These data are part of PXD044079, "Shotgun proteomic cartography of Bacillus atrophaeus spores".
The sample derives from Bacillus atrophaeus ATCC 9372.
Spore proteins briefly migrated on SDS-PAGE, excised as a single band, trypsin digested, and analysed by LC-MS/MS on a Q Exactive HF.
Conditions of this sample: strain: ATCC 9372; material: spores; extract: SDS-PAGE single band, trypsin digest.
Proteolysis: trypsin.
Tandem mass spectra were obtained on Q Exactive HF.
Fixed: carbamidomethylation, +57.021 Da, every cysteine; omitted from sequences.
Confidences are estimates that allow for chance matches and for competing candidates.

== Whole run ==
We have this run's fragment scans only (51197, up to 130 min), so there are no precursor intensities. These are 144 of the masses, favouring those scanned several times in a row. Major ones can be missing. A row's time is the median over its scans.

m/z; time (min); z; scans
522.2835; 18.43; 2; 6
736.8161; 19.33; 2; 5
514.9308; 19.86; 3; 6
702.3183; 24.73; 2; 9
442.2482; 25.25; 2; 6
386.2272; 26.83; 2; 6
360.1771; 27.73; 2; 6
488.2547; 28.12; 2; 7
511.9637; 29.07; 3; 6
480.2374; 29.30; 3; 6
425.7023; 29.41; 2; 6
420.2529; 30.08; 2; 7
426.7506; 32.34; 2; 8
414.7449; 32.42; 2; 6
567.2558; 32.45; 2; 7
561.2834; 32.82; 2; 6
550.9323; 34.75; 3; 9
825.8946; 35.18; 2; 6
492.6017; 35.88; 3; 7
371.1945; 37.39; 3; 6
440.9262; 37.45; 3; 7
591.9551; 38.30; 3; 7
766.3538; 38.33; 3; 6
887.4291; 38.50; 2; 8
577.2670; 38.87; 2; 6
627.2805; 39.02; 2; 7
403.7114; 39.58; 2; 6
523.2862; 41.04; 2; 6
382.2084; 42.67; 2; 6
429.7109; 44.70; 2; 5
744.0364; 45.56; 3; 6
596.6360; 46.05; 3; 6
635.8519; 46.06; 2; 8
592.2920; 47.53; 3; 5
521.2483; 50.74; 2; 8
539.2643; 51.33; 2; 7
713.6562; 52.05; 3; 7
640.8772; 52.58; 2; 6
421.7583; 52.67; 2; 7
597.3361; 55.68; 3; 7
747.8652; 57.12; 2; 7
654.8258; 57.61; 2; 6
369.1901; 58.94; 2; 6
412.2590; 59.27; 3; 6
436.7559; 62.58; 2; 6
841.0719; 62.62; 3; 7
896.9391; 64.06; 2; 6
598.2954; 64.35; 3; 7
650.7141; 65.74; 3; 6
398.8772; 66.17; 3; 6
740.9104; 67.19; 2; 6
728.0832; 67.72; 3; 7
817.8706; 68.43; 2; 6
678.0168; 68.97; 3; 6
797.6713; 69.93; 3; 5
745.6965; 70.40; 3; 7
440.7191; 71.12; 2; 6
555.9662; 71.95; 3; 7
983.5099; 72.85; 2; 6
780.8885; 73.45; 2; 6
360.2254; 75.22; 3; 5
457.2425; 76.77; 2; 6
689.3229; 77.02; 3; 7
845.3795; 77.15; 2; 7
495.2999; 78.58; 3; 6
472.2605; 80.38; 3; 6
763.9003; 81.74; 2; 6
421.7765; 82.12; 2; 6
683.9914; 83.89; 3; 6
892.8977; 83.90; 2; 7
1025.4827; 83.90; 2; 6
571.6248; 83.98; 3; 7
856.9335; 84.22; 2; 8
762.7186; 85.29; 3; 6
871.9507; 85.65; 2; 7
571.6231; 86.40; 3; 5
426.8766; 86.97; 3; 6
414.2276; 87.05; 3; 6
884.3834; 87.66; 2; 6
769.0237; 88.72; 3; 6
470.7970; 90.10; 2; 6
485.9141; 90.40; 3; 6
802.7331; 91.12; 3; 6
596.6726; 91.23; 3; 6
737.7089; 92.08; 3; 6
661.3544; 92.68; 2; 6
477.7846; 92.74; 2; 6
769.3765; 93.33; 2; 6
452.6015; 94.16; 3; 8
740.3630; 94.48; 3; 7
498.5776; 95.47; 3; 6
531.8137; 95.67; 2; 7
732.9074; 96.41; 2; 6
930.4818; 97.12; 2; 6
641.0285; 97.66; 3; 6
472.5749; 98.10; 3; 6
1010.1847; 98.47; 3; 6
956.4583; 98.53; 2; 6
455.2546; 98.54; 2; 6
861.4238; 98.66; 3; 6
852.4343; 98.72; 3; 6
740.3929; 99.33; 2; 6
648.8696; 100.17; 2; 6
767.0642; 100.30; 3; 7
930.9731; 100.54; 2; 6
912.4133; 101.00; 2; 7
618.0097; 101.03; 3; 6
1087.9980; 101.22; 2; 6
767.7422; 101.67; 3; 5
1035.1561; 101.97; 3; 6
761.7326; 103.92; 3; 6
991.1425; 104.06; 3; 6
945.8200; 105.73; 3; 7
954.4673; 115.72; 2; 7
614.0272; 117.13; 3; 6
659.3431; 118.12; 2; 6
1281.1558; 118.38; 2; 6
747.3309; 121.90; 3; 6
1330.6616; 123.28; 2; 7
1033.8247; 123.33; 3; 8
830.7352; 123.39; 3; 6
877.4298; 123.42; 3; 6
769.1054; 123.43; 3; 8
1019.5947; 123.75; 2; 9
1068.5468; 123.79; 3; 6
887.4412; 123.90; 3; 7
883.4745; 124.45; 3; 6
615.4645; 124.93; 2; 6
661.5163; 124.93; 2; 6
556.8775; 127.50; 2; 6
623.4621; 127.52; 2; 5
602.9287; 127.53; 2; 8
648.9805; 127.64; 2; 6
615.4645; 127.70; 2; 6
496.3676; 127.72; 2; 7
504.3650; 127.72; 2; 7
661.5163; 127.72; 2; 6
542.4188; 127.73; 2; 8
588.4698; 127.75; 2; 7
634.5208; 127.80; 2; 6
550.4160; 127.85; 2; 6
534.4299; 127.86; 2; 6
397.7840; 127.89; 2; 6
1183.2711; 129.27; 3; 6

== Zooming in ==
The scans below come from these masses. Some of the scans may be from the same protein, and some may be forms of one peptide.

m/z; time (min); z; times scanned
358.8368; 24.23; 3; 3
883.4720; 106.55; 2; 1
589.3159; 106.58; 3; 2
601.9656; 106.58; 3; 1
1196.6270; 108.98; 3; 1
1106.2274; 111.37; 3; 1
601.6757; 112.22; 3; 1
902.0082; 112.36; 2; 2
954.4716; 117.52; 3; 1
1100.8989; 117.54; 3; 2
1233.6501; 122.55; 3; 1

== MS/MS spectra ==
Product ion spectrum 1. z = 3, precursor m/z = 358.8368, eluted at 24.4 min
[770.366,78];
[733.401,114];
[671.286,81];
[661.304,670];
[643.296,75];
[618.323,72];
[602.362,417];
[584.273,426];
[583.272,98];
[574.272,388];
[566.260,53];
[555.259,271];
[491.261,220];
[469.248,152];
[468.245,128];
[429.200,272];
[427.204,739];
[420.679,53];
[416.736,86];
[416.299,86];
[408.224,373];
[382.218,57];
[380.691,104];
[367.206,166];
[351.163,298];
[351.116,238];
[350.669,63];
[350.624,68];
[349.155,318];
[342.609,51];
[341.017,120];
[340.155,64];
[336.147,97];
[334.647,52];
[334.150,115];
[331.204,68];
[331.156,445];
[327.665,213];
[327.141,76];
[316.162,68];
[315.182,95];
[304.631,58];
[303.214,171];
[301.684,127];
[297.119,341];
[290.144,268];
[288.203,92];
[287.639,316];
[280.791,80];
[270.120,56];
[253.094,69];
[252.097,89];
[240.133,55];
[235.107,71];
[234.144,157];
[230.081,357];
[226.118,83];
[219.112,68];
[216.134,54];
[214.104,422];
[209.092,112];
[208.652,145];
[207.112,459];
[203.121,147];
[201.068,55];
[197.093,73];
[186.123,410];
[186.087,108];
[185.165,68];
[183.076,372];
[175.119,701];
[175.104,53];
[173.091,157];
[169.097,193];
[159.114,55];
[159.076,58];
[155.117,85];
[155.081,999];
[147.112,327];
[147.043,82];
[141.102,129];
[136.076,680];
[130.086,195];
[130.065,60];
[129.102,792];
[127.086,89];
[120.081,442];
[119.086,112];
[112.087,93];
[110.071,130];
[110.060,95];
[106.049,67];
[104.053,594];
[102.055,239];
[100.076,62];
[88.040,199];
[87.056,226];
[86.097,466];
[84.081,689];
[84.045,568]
Assignment: EANVSFHDR
Reliability: confident, 99%
Competing matches: none close
Protein: Probable transaldolase (tal, A0ABM5M2D4)
Marked peaks:
427.204 y3
175.119 y1
661.304 y5
84.045 imm E-H2O
331.156 y5++
120.081 imm F
214.104 y3++
574.272 y4
183.076 b2-H2O
297.119 b3-H2O
287.639 y4++
429.200 y7-NH3++
290.144 y2
102.055 a1
87.056 imm N
88.040 imm D
173.091 a2
110.071 imm H
380.691 y6++
112.087 imm R-NH3
643.296 y5-H2O

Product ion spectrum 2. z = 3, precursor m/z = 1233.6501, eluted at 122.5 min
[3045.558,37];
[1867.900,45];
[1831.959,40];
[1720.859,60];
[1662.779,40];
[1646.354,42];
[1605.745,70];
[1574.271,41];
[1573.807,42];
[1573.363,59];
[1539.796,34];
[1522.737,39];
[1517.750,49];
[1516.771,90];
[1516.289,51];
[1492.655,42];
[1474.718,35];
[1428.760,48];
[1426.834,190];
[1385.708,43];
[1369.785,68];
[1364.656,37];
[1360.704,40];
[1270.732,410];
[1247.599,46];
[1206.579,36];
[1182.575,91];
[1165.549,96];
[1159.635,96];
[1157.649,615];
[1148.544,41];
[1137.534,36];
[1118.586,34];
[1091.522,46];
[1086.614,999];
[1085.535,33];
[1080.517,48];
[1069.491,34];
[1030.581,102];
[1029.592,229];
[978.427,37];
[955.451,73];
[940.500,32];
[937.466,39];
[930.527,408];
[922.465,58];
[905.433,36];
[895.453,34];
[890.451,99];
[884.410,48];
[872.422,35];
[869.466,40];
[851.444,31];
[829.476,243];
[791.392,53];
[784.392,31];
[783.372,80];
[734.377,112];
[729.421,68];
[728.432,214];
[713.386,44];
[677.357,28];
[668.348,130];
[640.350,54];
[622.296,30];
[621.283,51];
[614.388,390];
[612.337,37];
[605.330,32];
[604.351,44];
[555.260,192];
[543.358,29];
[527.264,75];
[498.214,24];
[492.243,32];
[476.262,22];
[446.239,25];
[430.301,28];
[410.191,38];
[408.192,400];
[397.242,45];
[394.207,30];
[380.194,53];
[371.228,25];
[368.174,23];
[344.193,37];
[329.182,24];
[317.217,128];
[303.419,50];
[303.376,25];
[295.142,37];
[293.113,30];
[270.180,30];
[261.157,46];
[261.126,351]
Assignment: M[Oxidation]LFFIDTANIDEIKEAYELGVLAGVTTNPSLVAK
Reliability: confident, 99%
Competing matches: none close
Protein: Probable transaldolase (tal, A0ABM5M2D4)
Marked peaks:
1086.614 y11
1157.649 y12
1270.732 y13
930.527 y9
408.192 b3
614.388 y6
261.126 b2
829.476 y8
1029.592 y10
728.432 y7
555.260 b4
1426.834 y15
668.348 b5
317.217 y3
1165.549 b20++
1182.575 b10
783.372 b6
527.264 a4
955.451 b8
1369.785 y14
640.350 a5
380.194 a3
1516.289 y29++
1080.517 b18++
884.410 b7
261.157 LF internal
397.242 PSLV internal
1867.900 b16
604.351 b5-CH4SO
1646.354 y31++
937.466 b8-H2O
1522.737 b13-NH3
344.193 b3-CH4SO
295.142 FF internal
1206.579 b21-NH3++
1118.586 b10-CH4SO
1069.491 b9
492.243 KEAY internal
293.113 YE internal
270.180 LGV internal
430.301 y4
371.228 EIK internal
329.182 KEA internal

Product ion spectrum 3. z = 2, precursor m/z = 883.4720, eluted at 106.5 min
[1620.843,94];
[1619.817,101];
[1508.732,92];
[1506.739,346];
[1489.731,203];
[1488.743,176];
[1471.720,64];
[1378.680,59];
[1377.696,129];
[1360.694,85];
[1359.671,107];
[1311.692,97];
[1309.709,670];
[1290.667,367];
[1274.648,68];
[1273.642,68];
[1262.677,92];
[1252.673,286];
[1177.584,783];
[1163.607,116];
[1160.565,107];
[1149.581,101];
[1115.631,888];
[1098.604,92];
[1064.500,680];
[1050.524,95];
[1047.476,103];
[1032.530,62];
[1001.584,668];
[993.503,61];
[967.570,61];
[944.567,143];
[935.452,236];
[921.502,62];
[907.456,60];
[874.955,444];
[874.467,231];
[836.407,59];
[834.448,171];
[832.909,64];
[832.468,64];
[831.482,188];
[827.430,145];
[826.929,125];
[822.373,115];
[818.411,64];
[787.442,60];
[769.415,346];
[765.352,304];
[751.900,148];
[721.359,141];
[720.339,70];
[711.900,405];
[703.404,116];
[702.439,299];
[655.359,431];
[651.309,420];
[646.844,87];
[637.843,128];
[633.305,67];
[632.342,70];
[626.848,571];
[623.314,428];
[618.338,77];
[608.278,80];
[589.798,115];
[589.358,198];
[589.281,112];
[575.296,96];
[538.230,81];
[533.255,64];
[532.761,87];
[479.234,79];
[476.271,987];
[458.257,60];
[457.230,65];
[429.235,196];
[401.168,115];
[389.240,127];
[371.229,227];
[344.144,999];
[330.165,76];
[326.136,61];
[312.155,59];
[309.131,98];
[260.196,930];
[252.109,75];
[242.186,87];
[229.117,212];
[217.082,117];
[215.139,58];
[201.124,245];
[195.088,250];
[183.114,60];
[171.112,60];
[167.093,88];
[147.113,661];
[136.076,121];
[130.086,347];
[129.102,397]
Assignment: LDDIGHNGLELISEIK
Reliability: confident, 99%
Competing matches: none close
Protein: Probable transaldolase (tal, A0ABM5M2D4)
Marked peaks:
344.144 b3
476.271 y4
260.196 y2
1115.631 y10
1177.584 b11
1064.500 b10
1309.709 y12
1001.584 y9
147.113 y1
626.848 y11++
874.955 parent-NH3++
655.359 y12++
623.314 a6
651.309 b6
711.900 y13++
129.102 y1-H2O
1290.667 b12
130.086 y1-NH3
769.415 y14++
1506.739 b14
765.352 b7
702.439 y6
195.088 GH internal
201.124 a2
935.452 b9
874.467 parent-H2O++
371.229 y3-H2O
229.117 b2
589.358 y5
429.235 a4
831.482 y7
1488.743 b14-H2O
827.430 y15++ isotope
944.567 y8
1377.696 b13
389.240 y3
826.929 y15++
217.082 SE internal
401.168 DDIG internal
822.373 b8
1160.565 b11-NH3
1047.476 b10-NH3
1619.817 b15
1149.581 a11
309.131 GHN internal
1098.604 y10-NH3
1262.677 a12
167.093 GH-CO internal
646.844 y12-NH3++
242.186 y2-H2O
618.338 y11-NH3++
330.165 ISE internal
252.109 HN internal
1274.648 b12-NH3 isotope
1273.642 b12-NH3
633.305 b6-H2O
457.230 b4
818.411 y15-NH3++
326.136 b3-H2O
458.257 y4-H2O
171.112 IG internal
312.155 ISE-H2O internal

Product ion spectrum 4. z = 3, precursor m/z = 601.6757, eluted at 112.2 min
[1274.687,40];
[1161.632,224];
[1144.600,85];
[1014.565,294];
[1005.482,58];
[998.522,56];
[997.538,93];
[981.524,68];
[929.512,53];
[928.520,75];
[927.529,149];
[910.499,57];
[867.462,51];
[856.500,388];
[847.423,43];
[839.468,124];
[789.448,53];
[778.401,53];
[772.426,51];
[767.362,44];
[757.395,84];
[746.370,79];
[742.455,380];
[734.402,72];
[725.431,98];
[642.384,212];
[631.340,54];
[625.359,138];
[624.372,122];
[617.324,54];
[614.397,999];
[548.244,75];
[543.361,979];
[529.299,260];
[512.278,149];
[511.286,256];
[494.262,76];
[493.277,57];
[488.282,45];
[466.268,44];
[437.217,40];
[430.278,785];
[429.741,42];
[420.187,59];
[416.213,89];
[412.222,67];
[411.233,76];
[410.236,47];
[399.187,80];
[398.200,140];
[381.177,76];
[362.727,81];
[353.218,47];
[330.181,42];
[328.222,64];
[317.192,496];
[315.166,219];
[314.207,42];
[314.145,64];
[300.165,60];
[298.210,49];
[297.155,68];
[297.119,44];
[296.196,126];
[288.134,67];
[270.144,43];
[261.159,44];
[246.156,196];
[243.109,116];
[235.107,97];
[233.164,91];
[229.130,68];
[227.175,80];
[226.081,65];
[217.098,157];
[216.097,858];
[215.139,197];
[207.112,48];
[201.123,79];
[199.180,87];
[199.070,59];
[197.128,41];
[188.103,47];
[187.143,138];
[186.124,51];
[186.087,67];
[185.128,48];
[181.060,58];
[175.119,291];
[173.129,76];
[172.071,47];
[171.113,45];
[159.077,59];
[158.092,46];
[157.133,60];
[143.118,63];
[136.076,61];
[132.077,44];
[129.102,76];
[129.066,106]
Assignment: TNVTLIFSANQALLAAR
Reliability: confident, 99%
Competing matches: none close
Protein: Probable transaldolase (tal, A0ABM5M2D4)
Marked peaks:
614.397 y6
543.361 y5
216.097 b2
430.278 y4
317.192 y3
856.500 y8
742.455 y7
1014.565 y10
175.119 y1
529.299 b5
511.286 b5-H2O
1161.632 y11
315.166 b3
642.384 b6
215.139 TL internal
246.156 y2
217.098 FS-H2O internal
927.529 y9
398.200 b4-H2O
187.143 TL-CO internal
625.359 b6-NH3
296.196 VTL-H2O internal
839.468 y8-NH3
624.372 b6-H2O
243.109 NQ internal
725.431 y7-NH3
235.107 FS internal
997.538 y10-NH3
233.164 IF-CO internal
416.213 b4
199.180 LI-CO internal
1144.600 y11-NH3
227.175 LI internal
399.187 b4-NH3
201.123 VT internal
173.129 VT-CO internal
297.155 b3-H2O
229.130 y2-NH3
186.087 AN internal
314.145 ANQ internal
328.222 TLI internal
157.133 AL-CO internal
300.165 y3-NH3
199.070 b2-NH3
420.187 FSAN internal
159.077 SA internal
929.512 b9-H2O
789.448 b7
772.426 b7-NH3
298.210 ALL internal
185.128 AL internal
207.112 FS-CO internal
188.103 a2
158.092 y1-NH3
261.159 IF internal
314.207 VTL internal
197.128 TL-H2O internal
Probably mixed in: IGVLTVLTGTTEEEIAR (3+, m/z 601.34): b2 171.113, y4 488.282, y5 617.324, y6 746.370, y9 1005.482

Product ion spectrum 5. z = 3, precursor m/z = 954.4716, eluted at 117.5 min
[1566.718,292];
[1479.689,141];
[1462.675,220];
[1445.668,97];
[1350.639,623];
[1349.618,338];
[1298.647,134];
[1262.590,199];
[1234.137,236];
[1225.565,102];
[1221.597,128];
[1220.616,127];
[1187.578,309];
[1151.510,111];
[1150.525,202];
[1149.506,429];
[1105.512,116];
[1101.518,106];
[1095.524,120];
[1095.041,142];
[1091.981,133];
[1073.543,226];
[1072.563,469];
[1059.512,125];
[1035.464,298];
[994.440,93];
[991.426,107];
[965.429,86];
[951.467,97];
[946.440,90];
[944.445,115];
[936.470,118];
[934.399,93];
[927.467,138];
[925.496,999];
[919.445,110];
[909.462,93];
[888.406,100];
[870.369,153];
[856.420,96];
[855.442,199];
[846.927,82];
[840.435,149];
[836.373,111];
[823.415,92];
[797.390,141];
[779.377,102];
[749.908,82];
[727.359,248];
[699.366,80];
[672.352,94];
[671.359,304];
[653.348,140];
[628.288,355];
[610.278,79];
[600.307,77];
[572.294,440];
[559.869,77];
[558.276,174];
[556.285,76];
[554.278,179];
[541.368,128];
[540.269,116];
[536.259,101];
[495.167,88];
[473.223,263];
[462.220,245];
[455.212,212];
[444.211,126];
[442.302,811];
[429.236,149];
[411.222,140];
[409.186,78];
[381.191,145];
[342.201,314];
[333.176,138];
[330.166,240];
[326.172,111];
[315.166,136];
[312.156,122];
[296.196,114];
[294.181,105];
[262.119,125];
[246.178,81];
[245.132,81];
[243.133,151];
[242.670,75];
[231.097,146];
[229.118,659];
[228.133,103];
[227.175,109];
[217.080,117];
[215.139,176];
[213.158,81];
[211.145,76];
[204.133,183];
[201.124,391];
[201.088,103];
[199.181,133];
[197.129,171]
Assignment: EITEVVPGSVSAEVISLNAEEMIEEGK isolated at M+2
Reliability: fairly confident, 90%
Competing matches: none close
Protein: Probable transaldolase (tal, A0ABM5M2D4)
Marked peaks:
572.294 b5
1149.506 y10
1349.618 y12
342.201 EVI internal
671.359 b6
1035.464 y9
473.223 b4
462.220 y4
330.166 TEV internal
455.212 b4-H2O
1262.590 y11
204.133 y2
554.278 b5-H2O
215.139 a2
558.276 y5-NH3
243.133 b2
429.236 TEVV internal
1095.041 y21++
653.348 b6-H2O
333.176 y3
315.166 y3-H2O
1298.647 b13
444.211 y4-H2O
312.156 TEV-H2O internal
296.196 VVP internal
326.172 b3-H2O
1445.668 y13-NH3
409.186 y7-H2O++

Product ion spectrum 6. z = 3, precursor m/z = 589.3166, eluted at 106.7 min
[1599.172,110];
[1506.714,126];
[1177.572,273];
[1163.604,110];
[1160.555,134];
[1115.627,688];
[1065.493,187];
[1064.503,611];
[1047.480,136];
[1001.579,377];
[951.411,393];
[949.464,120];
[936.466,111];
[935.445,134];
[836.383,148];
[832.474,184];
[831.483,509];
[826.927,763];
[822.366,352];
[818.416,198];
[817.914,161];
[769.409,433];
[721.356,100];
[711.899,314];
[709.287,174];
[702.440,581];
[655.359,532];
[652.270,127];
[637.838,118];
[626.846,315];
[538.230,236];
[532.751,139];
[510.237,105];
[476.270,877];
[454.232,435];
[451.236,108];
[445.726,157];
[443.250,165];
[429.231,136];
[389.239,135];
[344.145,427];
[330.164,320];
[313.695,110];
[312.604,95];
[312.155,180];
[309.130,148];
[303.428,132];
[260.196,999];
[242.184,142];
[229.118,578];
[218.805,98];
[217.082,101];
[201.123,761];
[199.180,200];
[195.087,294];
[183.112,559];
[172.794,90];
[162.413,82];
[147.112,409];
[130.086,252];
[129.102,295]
Same neutral mass as scan 3, at another charge and at about the same time. Shared peaks include that scan's y7, y9, y10, y11++, y12++, y13++, y14++ and y15++.
Assignment: LDDIGHNGLELISEIK
Reliability: confident, 99%
Competing matches: none close
Protein: Probable transaldolase (tal, A0ABM5M2D4)
Marked peaks:
260.196 y2
476.270 y4
826.927 y15++
201.123 a2
1115.627 y10
1064.503 b10
702.440 y6
229.118 b2
655.359 y12++
831.483 y7
769.409 y14++
344.145 b3
147.112 y1
1001.579 y9
822.366 b8
330.164 ISE internal
626.846 y11++
711.899 y13++
129.102 y1-H2O
195.087 GH internal
1177.572 b11
130.086 y1-NH3
818.416 y15-NH3++
312.155 ISE-H2O internal
443.250 ELIS internal
817.914 y15-H2O++
309.130 GHN internal
242.184 y2-H2O
532.751 b10++
1047.480 b10-NH3
389.239 y3
1160.555 b11-NH3
935.445 b9
1506.714 b14
217.082 SE internal

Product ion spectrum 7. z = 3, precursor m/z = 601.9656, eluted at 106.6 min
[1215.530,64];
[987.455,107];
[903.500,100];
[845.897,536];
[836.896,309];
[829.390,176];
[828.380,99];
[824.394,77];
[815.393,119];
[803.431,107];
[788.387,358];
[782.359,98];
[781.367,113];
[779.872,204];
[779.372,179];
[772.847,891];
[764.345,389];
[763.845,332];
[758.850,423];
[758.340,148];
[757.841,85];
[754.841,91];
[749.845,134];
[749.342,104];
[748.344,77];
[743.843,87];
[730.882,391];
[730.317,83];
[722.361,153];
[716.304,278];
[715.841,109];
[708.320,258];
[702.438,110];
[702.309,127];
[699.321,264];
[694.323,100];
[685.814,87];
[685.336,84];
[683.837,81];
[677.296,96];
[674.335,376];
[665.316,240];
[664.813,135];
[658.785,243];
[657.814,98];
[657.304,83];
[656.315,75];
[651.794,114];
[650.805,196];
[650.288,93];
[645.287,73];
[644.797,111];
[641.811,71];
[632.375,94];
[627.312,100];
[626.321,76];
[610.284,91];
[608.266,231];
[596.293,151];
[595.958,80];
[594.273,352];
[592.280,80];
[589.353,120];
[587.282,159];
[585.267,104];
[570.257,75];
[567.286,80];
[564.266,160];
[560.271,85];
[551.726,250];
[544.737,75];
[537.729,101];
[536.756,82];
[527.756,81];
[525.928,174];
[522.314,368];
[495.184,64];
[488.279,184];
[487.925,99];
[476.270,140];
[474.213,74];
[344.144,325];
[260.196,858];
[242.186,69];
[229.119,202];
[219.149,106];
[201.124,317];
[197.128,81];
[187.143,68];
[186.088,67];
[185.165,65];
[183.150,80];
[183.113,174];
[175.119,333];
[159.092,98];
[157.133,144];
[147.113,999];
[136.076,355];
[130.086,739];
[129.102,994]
Against scan 3, the neutral mass is about 37.95 Da heavier. Recurring here: that scan's b2, b3, y1, y2, y4, y5 and y6. Shifted by that mass, divided by the ion's charge: scan 3's b11 to 1215.530, y12++ to 674.335, y14++ to 788.387, y15++ to 845.897.
Assignment: LDDIGHNGLELISEIK + a calcium ion in place of two protons (+37.947 Da) (site open)
Reliability: fairly confident, 90%
Competing matches: none close
Protein: Probable transaldolase (tal, A0ABM5M2D4)
Marked peaks:
147.113 y1
129.102 y1-H2O
772.847 b14++
260.196 y2
130.086 y1-NH3
845.897 y15++
764.345 b14-H2O++ isotope
674.335 y12++
788.387 y14++
763.845 b14-H2O++
344.144 b3
201.124 a2
836.896 y15-H2O++
699.321 b13-H2O++
708.320 b13++
551.726 b10++
608.266 b11++
779.872 y14-NH3++
229.119 b2
829.390 b15++
525.928 y14+++
564.266 y15+++
722.361 y13-NH3++
596.293 parent-NH3+++
476.270 y4
664.813 b12++
589.353 y5
702.438 y6
595.958 parent-H2O+++
242.186 y2-H2O
1215.530 b11

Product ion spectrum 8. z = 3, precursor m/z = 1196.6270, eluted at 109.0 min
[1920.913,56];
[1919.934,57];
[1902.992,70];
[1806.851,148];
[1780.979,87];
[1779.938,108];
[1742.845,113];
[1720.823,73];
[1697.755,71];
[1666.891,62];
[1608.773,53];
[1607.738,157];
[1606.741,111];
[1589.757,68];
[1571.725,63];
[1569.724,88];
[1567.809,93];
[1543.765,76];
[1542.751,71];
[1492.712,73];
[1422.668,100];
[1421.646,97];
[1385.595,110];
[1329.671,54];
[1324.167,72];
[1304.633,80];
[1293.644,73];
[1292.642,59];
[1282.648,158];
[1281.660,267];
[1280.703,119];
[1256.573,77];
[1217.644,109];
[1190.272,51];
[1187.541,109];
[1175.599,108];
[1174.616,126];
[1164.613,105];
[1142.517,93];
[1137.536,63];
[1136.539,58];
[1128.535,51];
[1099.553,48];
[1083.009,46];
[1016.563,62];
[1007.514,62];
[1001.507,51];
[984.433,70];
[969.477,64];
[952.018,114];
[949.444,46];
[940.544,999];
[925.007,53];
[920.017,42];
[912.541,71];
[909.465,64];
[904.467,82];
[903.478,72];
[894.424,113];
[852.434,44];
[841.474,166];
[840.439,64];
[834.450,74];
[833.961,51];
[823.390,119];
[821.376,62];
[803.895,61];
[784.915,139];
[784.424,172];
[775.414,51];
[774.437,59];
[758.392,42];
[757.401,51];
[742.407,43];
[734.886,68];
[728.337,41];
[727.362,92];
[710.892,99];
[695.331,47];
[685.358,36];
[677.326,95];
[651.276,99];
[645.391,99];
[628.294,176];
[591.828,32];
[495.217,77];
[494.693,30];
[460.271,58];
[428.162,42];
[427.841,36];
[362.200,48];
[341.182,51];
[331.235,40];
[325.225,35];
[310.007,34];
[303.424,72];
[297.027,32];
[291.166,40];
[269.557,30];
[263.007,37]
Assignment: LREITEVVPGSVSAEVISLNAEEM[Oxidation]IEEGKELAK isolated at M+2
Reliability: fairly confident, 85%
Competing matches: LREITEVVPGSVSAEVISLN[Deamidated]AEEM[Oxidation]IEEGKELAK isolated at M+1 (doubtful, 10%)
Protein: Probable transaldolase (tal, A0ABM5M2D4)
Marked peaks, assuming the first:
940.544 b8
784.424 b15++
841.474 b7
1607.738 y14 isotope
1806.851 y16
1174.616 parent-CH4SO+++
1280.703 b12
1606.741 y14
1164.613 b11-NH3
645.391 y6
710.892 b14-H2O++
1567.809 b15
1543.765 y14-CH4SO isotope
1492.712 y13
1293.644 y11 isotope
903.478 y8
1542.751 y14-CH4SO
1589.757 y14-NH3
1666.891 b16
1016.563 y9
803.895 y14++
774.437 y7
1292.642 y11
460.271 y4
1919.934 y17
925.007 b18-H2O++
775.414 b15-H2O++
1190.272 parent-NH3+++
757.401 y7-NH3
1001.507 y18-NH3++
833.961 b16++
341.182 VPGS internal
742.407 b6
331.235 y3

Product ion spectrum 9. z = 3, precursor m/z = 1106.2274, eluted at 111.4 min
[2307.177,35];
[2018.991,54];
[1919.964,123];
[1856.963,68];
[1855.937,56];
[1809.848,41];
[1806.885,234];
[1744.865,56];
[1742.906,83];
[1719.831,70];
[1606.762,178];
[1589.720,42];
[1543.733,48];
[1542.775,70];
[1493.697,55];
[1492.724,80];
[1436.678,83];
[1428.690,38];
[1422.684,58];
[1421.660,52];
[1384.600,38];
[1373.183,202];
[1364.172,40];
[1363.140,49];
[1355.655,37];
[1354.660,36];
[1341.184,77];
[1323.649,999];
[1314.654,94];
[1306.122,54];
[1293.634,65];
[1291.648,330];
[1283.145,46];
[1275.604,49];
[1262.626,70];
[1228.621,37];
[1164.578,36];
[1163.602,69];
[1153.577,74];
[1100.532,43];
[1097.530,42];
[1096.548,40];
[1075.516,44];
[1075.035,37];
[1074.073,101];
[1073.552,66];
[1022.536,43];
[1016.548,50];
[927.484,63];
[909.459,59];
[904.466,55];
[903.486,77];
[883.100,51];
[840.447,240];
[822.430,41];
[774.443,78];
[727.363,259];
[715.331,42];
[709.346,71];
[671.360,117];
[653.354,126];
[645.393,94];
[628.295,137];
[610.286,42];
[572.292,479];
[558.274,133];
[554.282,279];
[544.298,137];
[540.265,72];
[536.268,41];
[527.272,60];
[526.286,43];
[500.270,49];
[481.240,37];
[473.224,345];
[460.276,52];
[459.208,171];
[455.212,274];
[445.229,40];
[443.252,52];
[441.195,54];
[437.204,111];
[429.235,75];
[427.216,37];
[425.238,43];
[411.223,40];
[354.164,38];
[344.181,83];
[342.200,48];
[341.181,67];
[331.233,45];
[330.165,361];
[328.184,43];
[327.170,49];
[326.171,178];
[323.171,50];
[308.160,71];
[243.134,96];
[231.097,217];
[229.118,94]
Assignment: EITEVVPGSVSAEVISLNAEEM[Oxidation]IEEGKELAK
Reliability: confident, 99%
Competing matches: none close
Protein: Probable transaldolase (tal, A0ABM5M2D4)
Marked peaks:
1323.649 y25++
572.292 b5
330.165 TEV internal
473.224 b4
554.282 b5-H2O
455.212 b4-H2O
1806.885 y16
231.097 TE internal
1373.183 y26++
326.171 b3-H2O
1606.762 y14
544.298 a5
653.354 b6-H2O
1919.964 y17
671.360 b6
243.134 b2
229.118 EV internal
645.393 y6
1314.654 y25-H2O++
344.181 b3
1492.724 y13
774.443 y7
903.486 y8
429.235 TEVV internal
1153.577 y21++
1719.831 y15
1163.602 y10
341.181 VPGS internal
1493.697 b28++
460.276 y4
443.252 y4-NH3
1421.660 y12
1016.548 y9
1275.604 y11-NH3
500.270 y9-NH3++
342.200 EVI internal
331.233 y3
328.184 EVV internal
425.238 EVVP internal
1100.532 parent-NH3+++
1589.720 y14-NH3
445.229 a4
1364.172 y26-H2O++

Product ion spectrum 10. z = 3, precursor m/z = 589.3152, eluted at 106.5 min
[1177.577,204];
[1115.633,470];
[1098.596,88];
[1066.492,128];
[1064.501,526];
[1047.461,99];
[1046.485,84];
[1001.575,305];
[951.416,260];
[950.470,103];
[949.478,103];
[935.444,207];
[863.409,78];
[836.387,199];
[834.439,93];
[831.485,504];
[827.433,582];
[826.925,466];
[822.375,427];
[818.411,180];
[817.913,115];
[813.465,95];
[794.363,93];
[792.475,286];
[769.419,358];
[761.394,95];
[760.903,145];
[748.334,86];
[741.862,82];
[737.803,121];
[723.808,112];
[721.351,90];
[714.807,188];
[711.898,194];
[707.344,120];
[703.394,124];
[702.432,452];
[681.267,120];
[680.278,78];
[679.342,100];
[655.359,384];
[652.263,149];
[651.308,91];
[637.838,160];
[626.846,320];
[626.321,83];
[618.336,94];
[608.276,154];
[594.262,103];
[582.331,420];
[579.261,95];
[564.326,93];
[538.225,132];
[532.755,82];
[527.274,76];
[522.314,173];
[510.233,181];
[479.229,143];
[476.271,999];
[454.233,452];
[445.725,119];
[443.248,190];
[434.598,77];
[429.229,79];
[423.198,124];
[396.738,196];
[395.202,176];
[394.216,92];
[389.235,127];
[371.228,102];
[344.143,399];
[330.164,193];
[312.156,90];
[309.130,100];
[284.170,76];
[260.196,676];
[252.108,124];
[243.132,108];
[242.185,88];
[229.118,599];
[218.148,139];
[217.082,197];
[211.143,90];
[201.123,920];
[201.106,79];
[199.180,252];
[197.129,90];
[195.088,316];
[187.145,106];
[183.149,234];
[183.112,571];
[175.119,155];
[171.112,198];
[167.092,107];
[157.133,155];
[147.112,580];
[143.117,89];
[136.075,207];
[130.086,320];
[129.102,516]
The same precursor as scan 6 and at about the same time. The peaks in common include that scan's y7, y9, y10, y11++, y12++, y13++, y14++ and y15++.
Assignment: LDDIGHNGLELISEIK
Reliability: confident, 99%
Competing matches: none close
Protein: Probable transaldolase (tal, A0ABM5M2D4)
Marked peaks:
476.271 y4
201.123 a2
260.196 y2
229.118 b2
827.433 y15++ isotope
147.112 y1
1064.501 b10
129.102 y1-H2O
831.485 y7
1115.633 y10
826.925 y15++
702.432 y6
822.375 b8
344.143 b3
655.359 y12++
769.419 y14++
130.086 y1-NH3
626.846 y11++
195.088 GH internal
1001.575 y9
935.444 b9
1177.577 b11
171.112 IG internal
217.082 SE internal
711.898 y13++
330.164 ISE internal
443.248 ELIS internal
818.411 y15-NH3++
760.903 y14-NH3++
389.235 y3
423.198 DIGH internal
703.394 y13-NH3++
252.108 HN internal
817.913 y15-H2O++
243.132 LE internal
167.092 GH-CO internal
371.228 y3-H2O
309.130 GHN internal
1047.461 b10-NH3
813.465 y7-H2O
618.336 y11-NH3++
651.308 b6
312.156 ISE-H2O internal
143.117 IG-CO internal
1098.596 y10-NH3
242.185 y2-H2O
748.334 b7-NH3
1046.485 b10-H2O
532.755 b10++

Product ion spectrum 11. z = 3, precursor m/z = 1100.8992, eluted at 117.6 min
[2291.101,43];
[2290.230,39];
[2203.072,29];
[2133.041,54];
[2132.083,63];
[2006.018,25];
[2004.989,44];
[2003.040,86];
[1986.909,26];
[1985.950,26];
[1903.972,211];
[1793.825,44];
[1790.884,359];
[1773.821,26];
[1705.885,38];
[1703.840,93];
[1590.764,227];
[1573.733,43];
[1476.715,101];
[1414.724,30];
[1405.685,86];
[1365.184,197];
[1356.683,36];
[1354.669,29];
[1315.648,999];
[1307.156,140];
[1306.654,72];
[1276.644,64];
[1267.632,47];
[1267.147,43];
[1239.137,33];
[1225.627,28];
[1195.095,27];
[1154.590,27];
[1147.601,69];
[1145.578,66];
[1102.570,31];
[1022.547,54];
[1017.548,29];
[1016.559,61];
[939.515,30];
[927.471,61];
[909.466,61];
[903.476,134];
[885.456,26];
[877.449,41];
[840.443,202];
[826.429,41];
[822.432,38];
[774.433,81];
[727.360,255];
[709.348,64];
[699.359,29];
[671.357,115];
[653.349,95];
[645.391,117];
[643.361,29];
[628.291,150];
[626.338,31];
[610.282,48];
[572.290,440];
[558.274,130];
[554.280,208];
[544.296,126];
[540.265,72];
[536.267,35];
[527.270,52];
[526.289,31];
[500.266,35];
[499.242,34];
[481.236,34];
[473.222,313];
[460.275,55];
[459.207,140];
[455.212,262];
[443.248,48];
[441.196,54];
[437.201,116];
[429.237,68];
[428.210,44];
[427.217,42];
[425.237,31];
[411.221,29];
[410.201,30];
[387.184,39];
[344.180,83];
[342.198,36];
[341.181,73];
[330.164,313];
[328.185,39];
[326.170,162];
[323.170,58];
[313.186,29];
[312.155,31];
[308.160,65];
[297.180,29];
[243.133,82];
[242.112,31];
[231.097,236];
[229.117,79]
Relative to scan 9, the neutral mass is about 15.98 Da lighter. Shared peaks include scan 9's b4, b5, b6, y4, y6, y7, y8 and y9. Moved by the same mass: scan 9's y10 to 1147.601, y12 to 1405.685, y13 to 1476.715, y14 to 1590.764, y15 to 1703.840.
Assignment: EITEVVPGSVSAEVISLNAEEMIEEGKELAK
Reliability: confident, 99%
Competing matches: none close
Protein: Probable transaldolase (tal, A0ABM5M2D4)
Marked peaks:
1315.648 y25++
572.290 b5
1790.884 y16
330.164 TEV internal
473.222 b4
455.212 b4-H2O
231.097 TE internal
1590.764 y14
1903.972 y17
554.280 b5-H2O
1365.184 y26++
326.170 b3-H2O
1307.156 y25-NH3++
903.476 y8
544.296 a5
645.391 y6
671.357 b6
1476.715 y13
653.349 b6-H2O
1703.840 y15
1405.685 y12
2003.040 y18
344.180 b3
243.133 b2
774.433 y7
229.117 EV internal
341.181 VPGS internal
1306.654 y25-H2O++
1147.601 y10
1145.578 y21++
1276.644 y11
2132.083 y19
1016.559 y9
460.275 y4
443.248 y4-NH3
428.210 LNAE internal
1573.733 y14-NH3
1267.147 y24++
387.184 VSAE internal
328.185 EVV internal
1356.683 y26-NH3++
500.266 y9-NH3++
425.237 EVVP internal
312.155 TEV-H2O internal
242.112 PGS internal
1414.724 y27++
643.361 a6
1195.095 y22++
885.456 y8-H2O

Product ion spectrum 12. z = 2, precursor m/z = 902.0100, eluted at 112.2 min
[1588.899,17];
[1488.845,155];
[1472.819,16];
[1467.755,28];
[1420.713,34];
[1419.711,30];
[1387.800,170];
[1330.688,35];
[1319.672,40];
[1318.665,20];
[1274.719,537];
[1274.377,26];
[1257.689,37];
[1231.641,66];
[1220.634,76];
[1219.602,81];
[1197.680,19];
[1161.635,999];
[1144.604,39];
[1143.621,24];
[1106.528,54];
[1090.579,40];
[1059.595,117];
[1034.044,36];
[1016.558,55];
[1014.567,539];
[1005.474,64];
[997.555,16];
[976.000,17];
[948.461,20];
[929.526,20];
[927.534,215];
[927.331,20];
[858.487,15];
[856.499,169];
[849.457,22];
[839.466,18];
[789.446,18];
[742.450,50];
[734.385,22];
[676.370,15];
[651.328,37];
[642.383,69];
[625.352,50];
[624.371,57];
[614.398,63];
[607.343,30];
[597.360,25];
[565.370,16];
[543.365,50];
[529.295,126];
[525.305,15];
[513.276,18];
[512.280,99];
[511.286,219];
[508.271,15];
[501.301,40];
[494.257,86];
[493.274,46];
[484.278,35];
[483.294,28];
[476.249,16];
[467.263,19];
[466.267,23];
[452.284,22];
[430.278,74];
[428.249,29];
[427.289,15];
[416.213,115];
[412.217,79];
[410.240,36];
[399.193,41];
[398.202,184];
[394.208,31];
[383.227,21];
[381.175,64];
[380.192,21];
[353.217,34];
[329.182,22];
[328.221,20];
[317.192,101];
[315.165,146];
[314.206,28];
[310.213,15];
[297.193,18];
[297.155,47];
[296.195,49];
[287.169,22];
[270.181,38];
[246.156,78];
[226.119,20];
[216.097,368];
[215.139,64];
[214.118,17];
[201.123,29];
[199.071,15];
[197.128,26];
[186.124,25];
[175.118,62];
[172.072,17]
Same neutral mass as scan 4, at another charge and at about the same time. The peaks in common include that scan's y4, y5, y6, y7, y8, y9, y10 and y11.
Assignment: TNVTLIFSANQALLAAR
Reliability: confident, 99%
Competing matches: none close
Protein: Probable transaldolase (tal, A0ABM5M2D4)
Marked peaks:
1161.635 y11
1014.567 y10
1274.719 y12
216.097 b2
511.286 b5-H2O
927.534 y9
398.202 b4-H2O
1387.800 y13
856.499 y8
1488.845 y14
315.165 b3
529.295 b5
416.213 b4
317.192 y3
246.156 y2
430.278 y4
642.383 b6
215.139 TL internal
614.398 y6
175.118 y1
624.371 b6-H2O
625.352 b6-NH3
742.450 y7
543.365 y5
296.195 VTL-H2O internal
297.155 b3-H2O
501.301 a5
1144.604 y11-NH3
1257.689 y12-NH3
428.249 NVTL internal
201.123 VT internal
314.206 VTL internal
197.128 TL-H2O internal
186.124 NV-CO internal
1143.621 y11-H2O
287.169 a3
328.221 TLI internal
789.446 b7
839.466 y8-NH3
214.118 NV internal
199.071 b2-NH3
427.289 VTLI internal
310.213 TLI-H2O internal

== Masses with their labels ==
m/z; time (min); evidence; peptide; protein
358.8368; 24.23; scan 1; EANVSFHDR; tal
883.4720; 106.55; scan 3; LDDIGHNGLELISEIK; tal
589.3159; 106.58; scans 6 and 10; LDDIGHNGLELISEIK; tal
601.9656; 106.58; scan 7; LDDIGHNGLELISEIK and a calcium ion in place of two protons (+37.947 Da), position not fixed by the fragments; tal
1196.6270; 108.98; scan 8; LREITEVVPGSVSAEVISLNAEEM[Oxidation]IEEGKELAK isolated at M+2; tal
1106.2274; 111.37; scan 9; EITEVVPGSVSAEVISLNAEEM[Oxidation]IEEGKELAK; tal
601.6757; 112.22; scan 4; TNVTLIFSANQALLAAR; tal
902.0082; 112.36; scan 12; TNVTLIFSANQALLAAR; tal
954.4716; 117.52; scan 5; EITEVVPGSVSAEVISLNAEEMIEEGK isolated at M+2; tal
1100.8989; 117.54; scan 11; EITEVVPGSVSAEVISLNAEEMIEEGKELAK; tal
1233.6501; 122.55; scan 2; M[Oxidation]LFFIDTANIDEIKEAYELGVLAGVTTNPSLVAK; tal

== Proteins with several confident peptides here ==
- Scans 1, 2, 3, 4, 5, 6, 7, 8, 9, 10, 11 and 12: 7 peptides of Probable transaldolase (tal, A0ABM5M2D4). These scans cover residues 1-76, 105-121 and 134-149 of its 212 residues.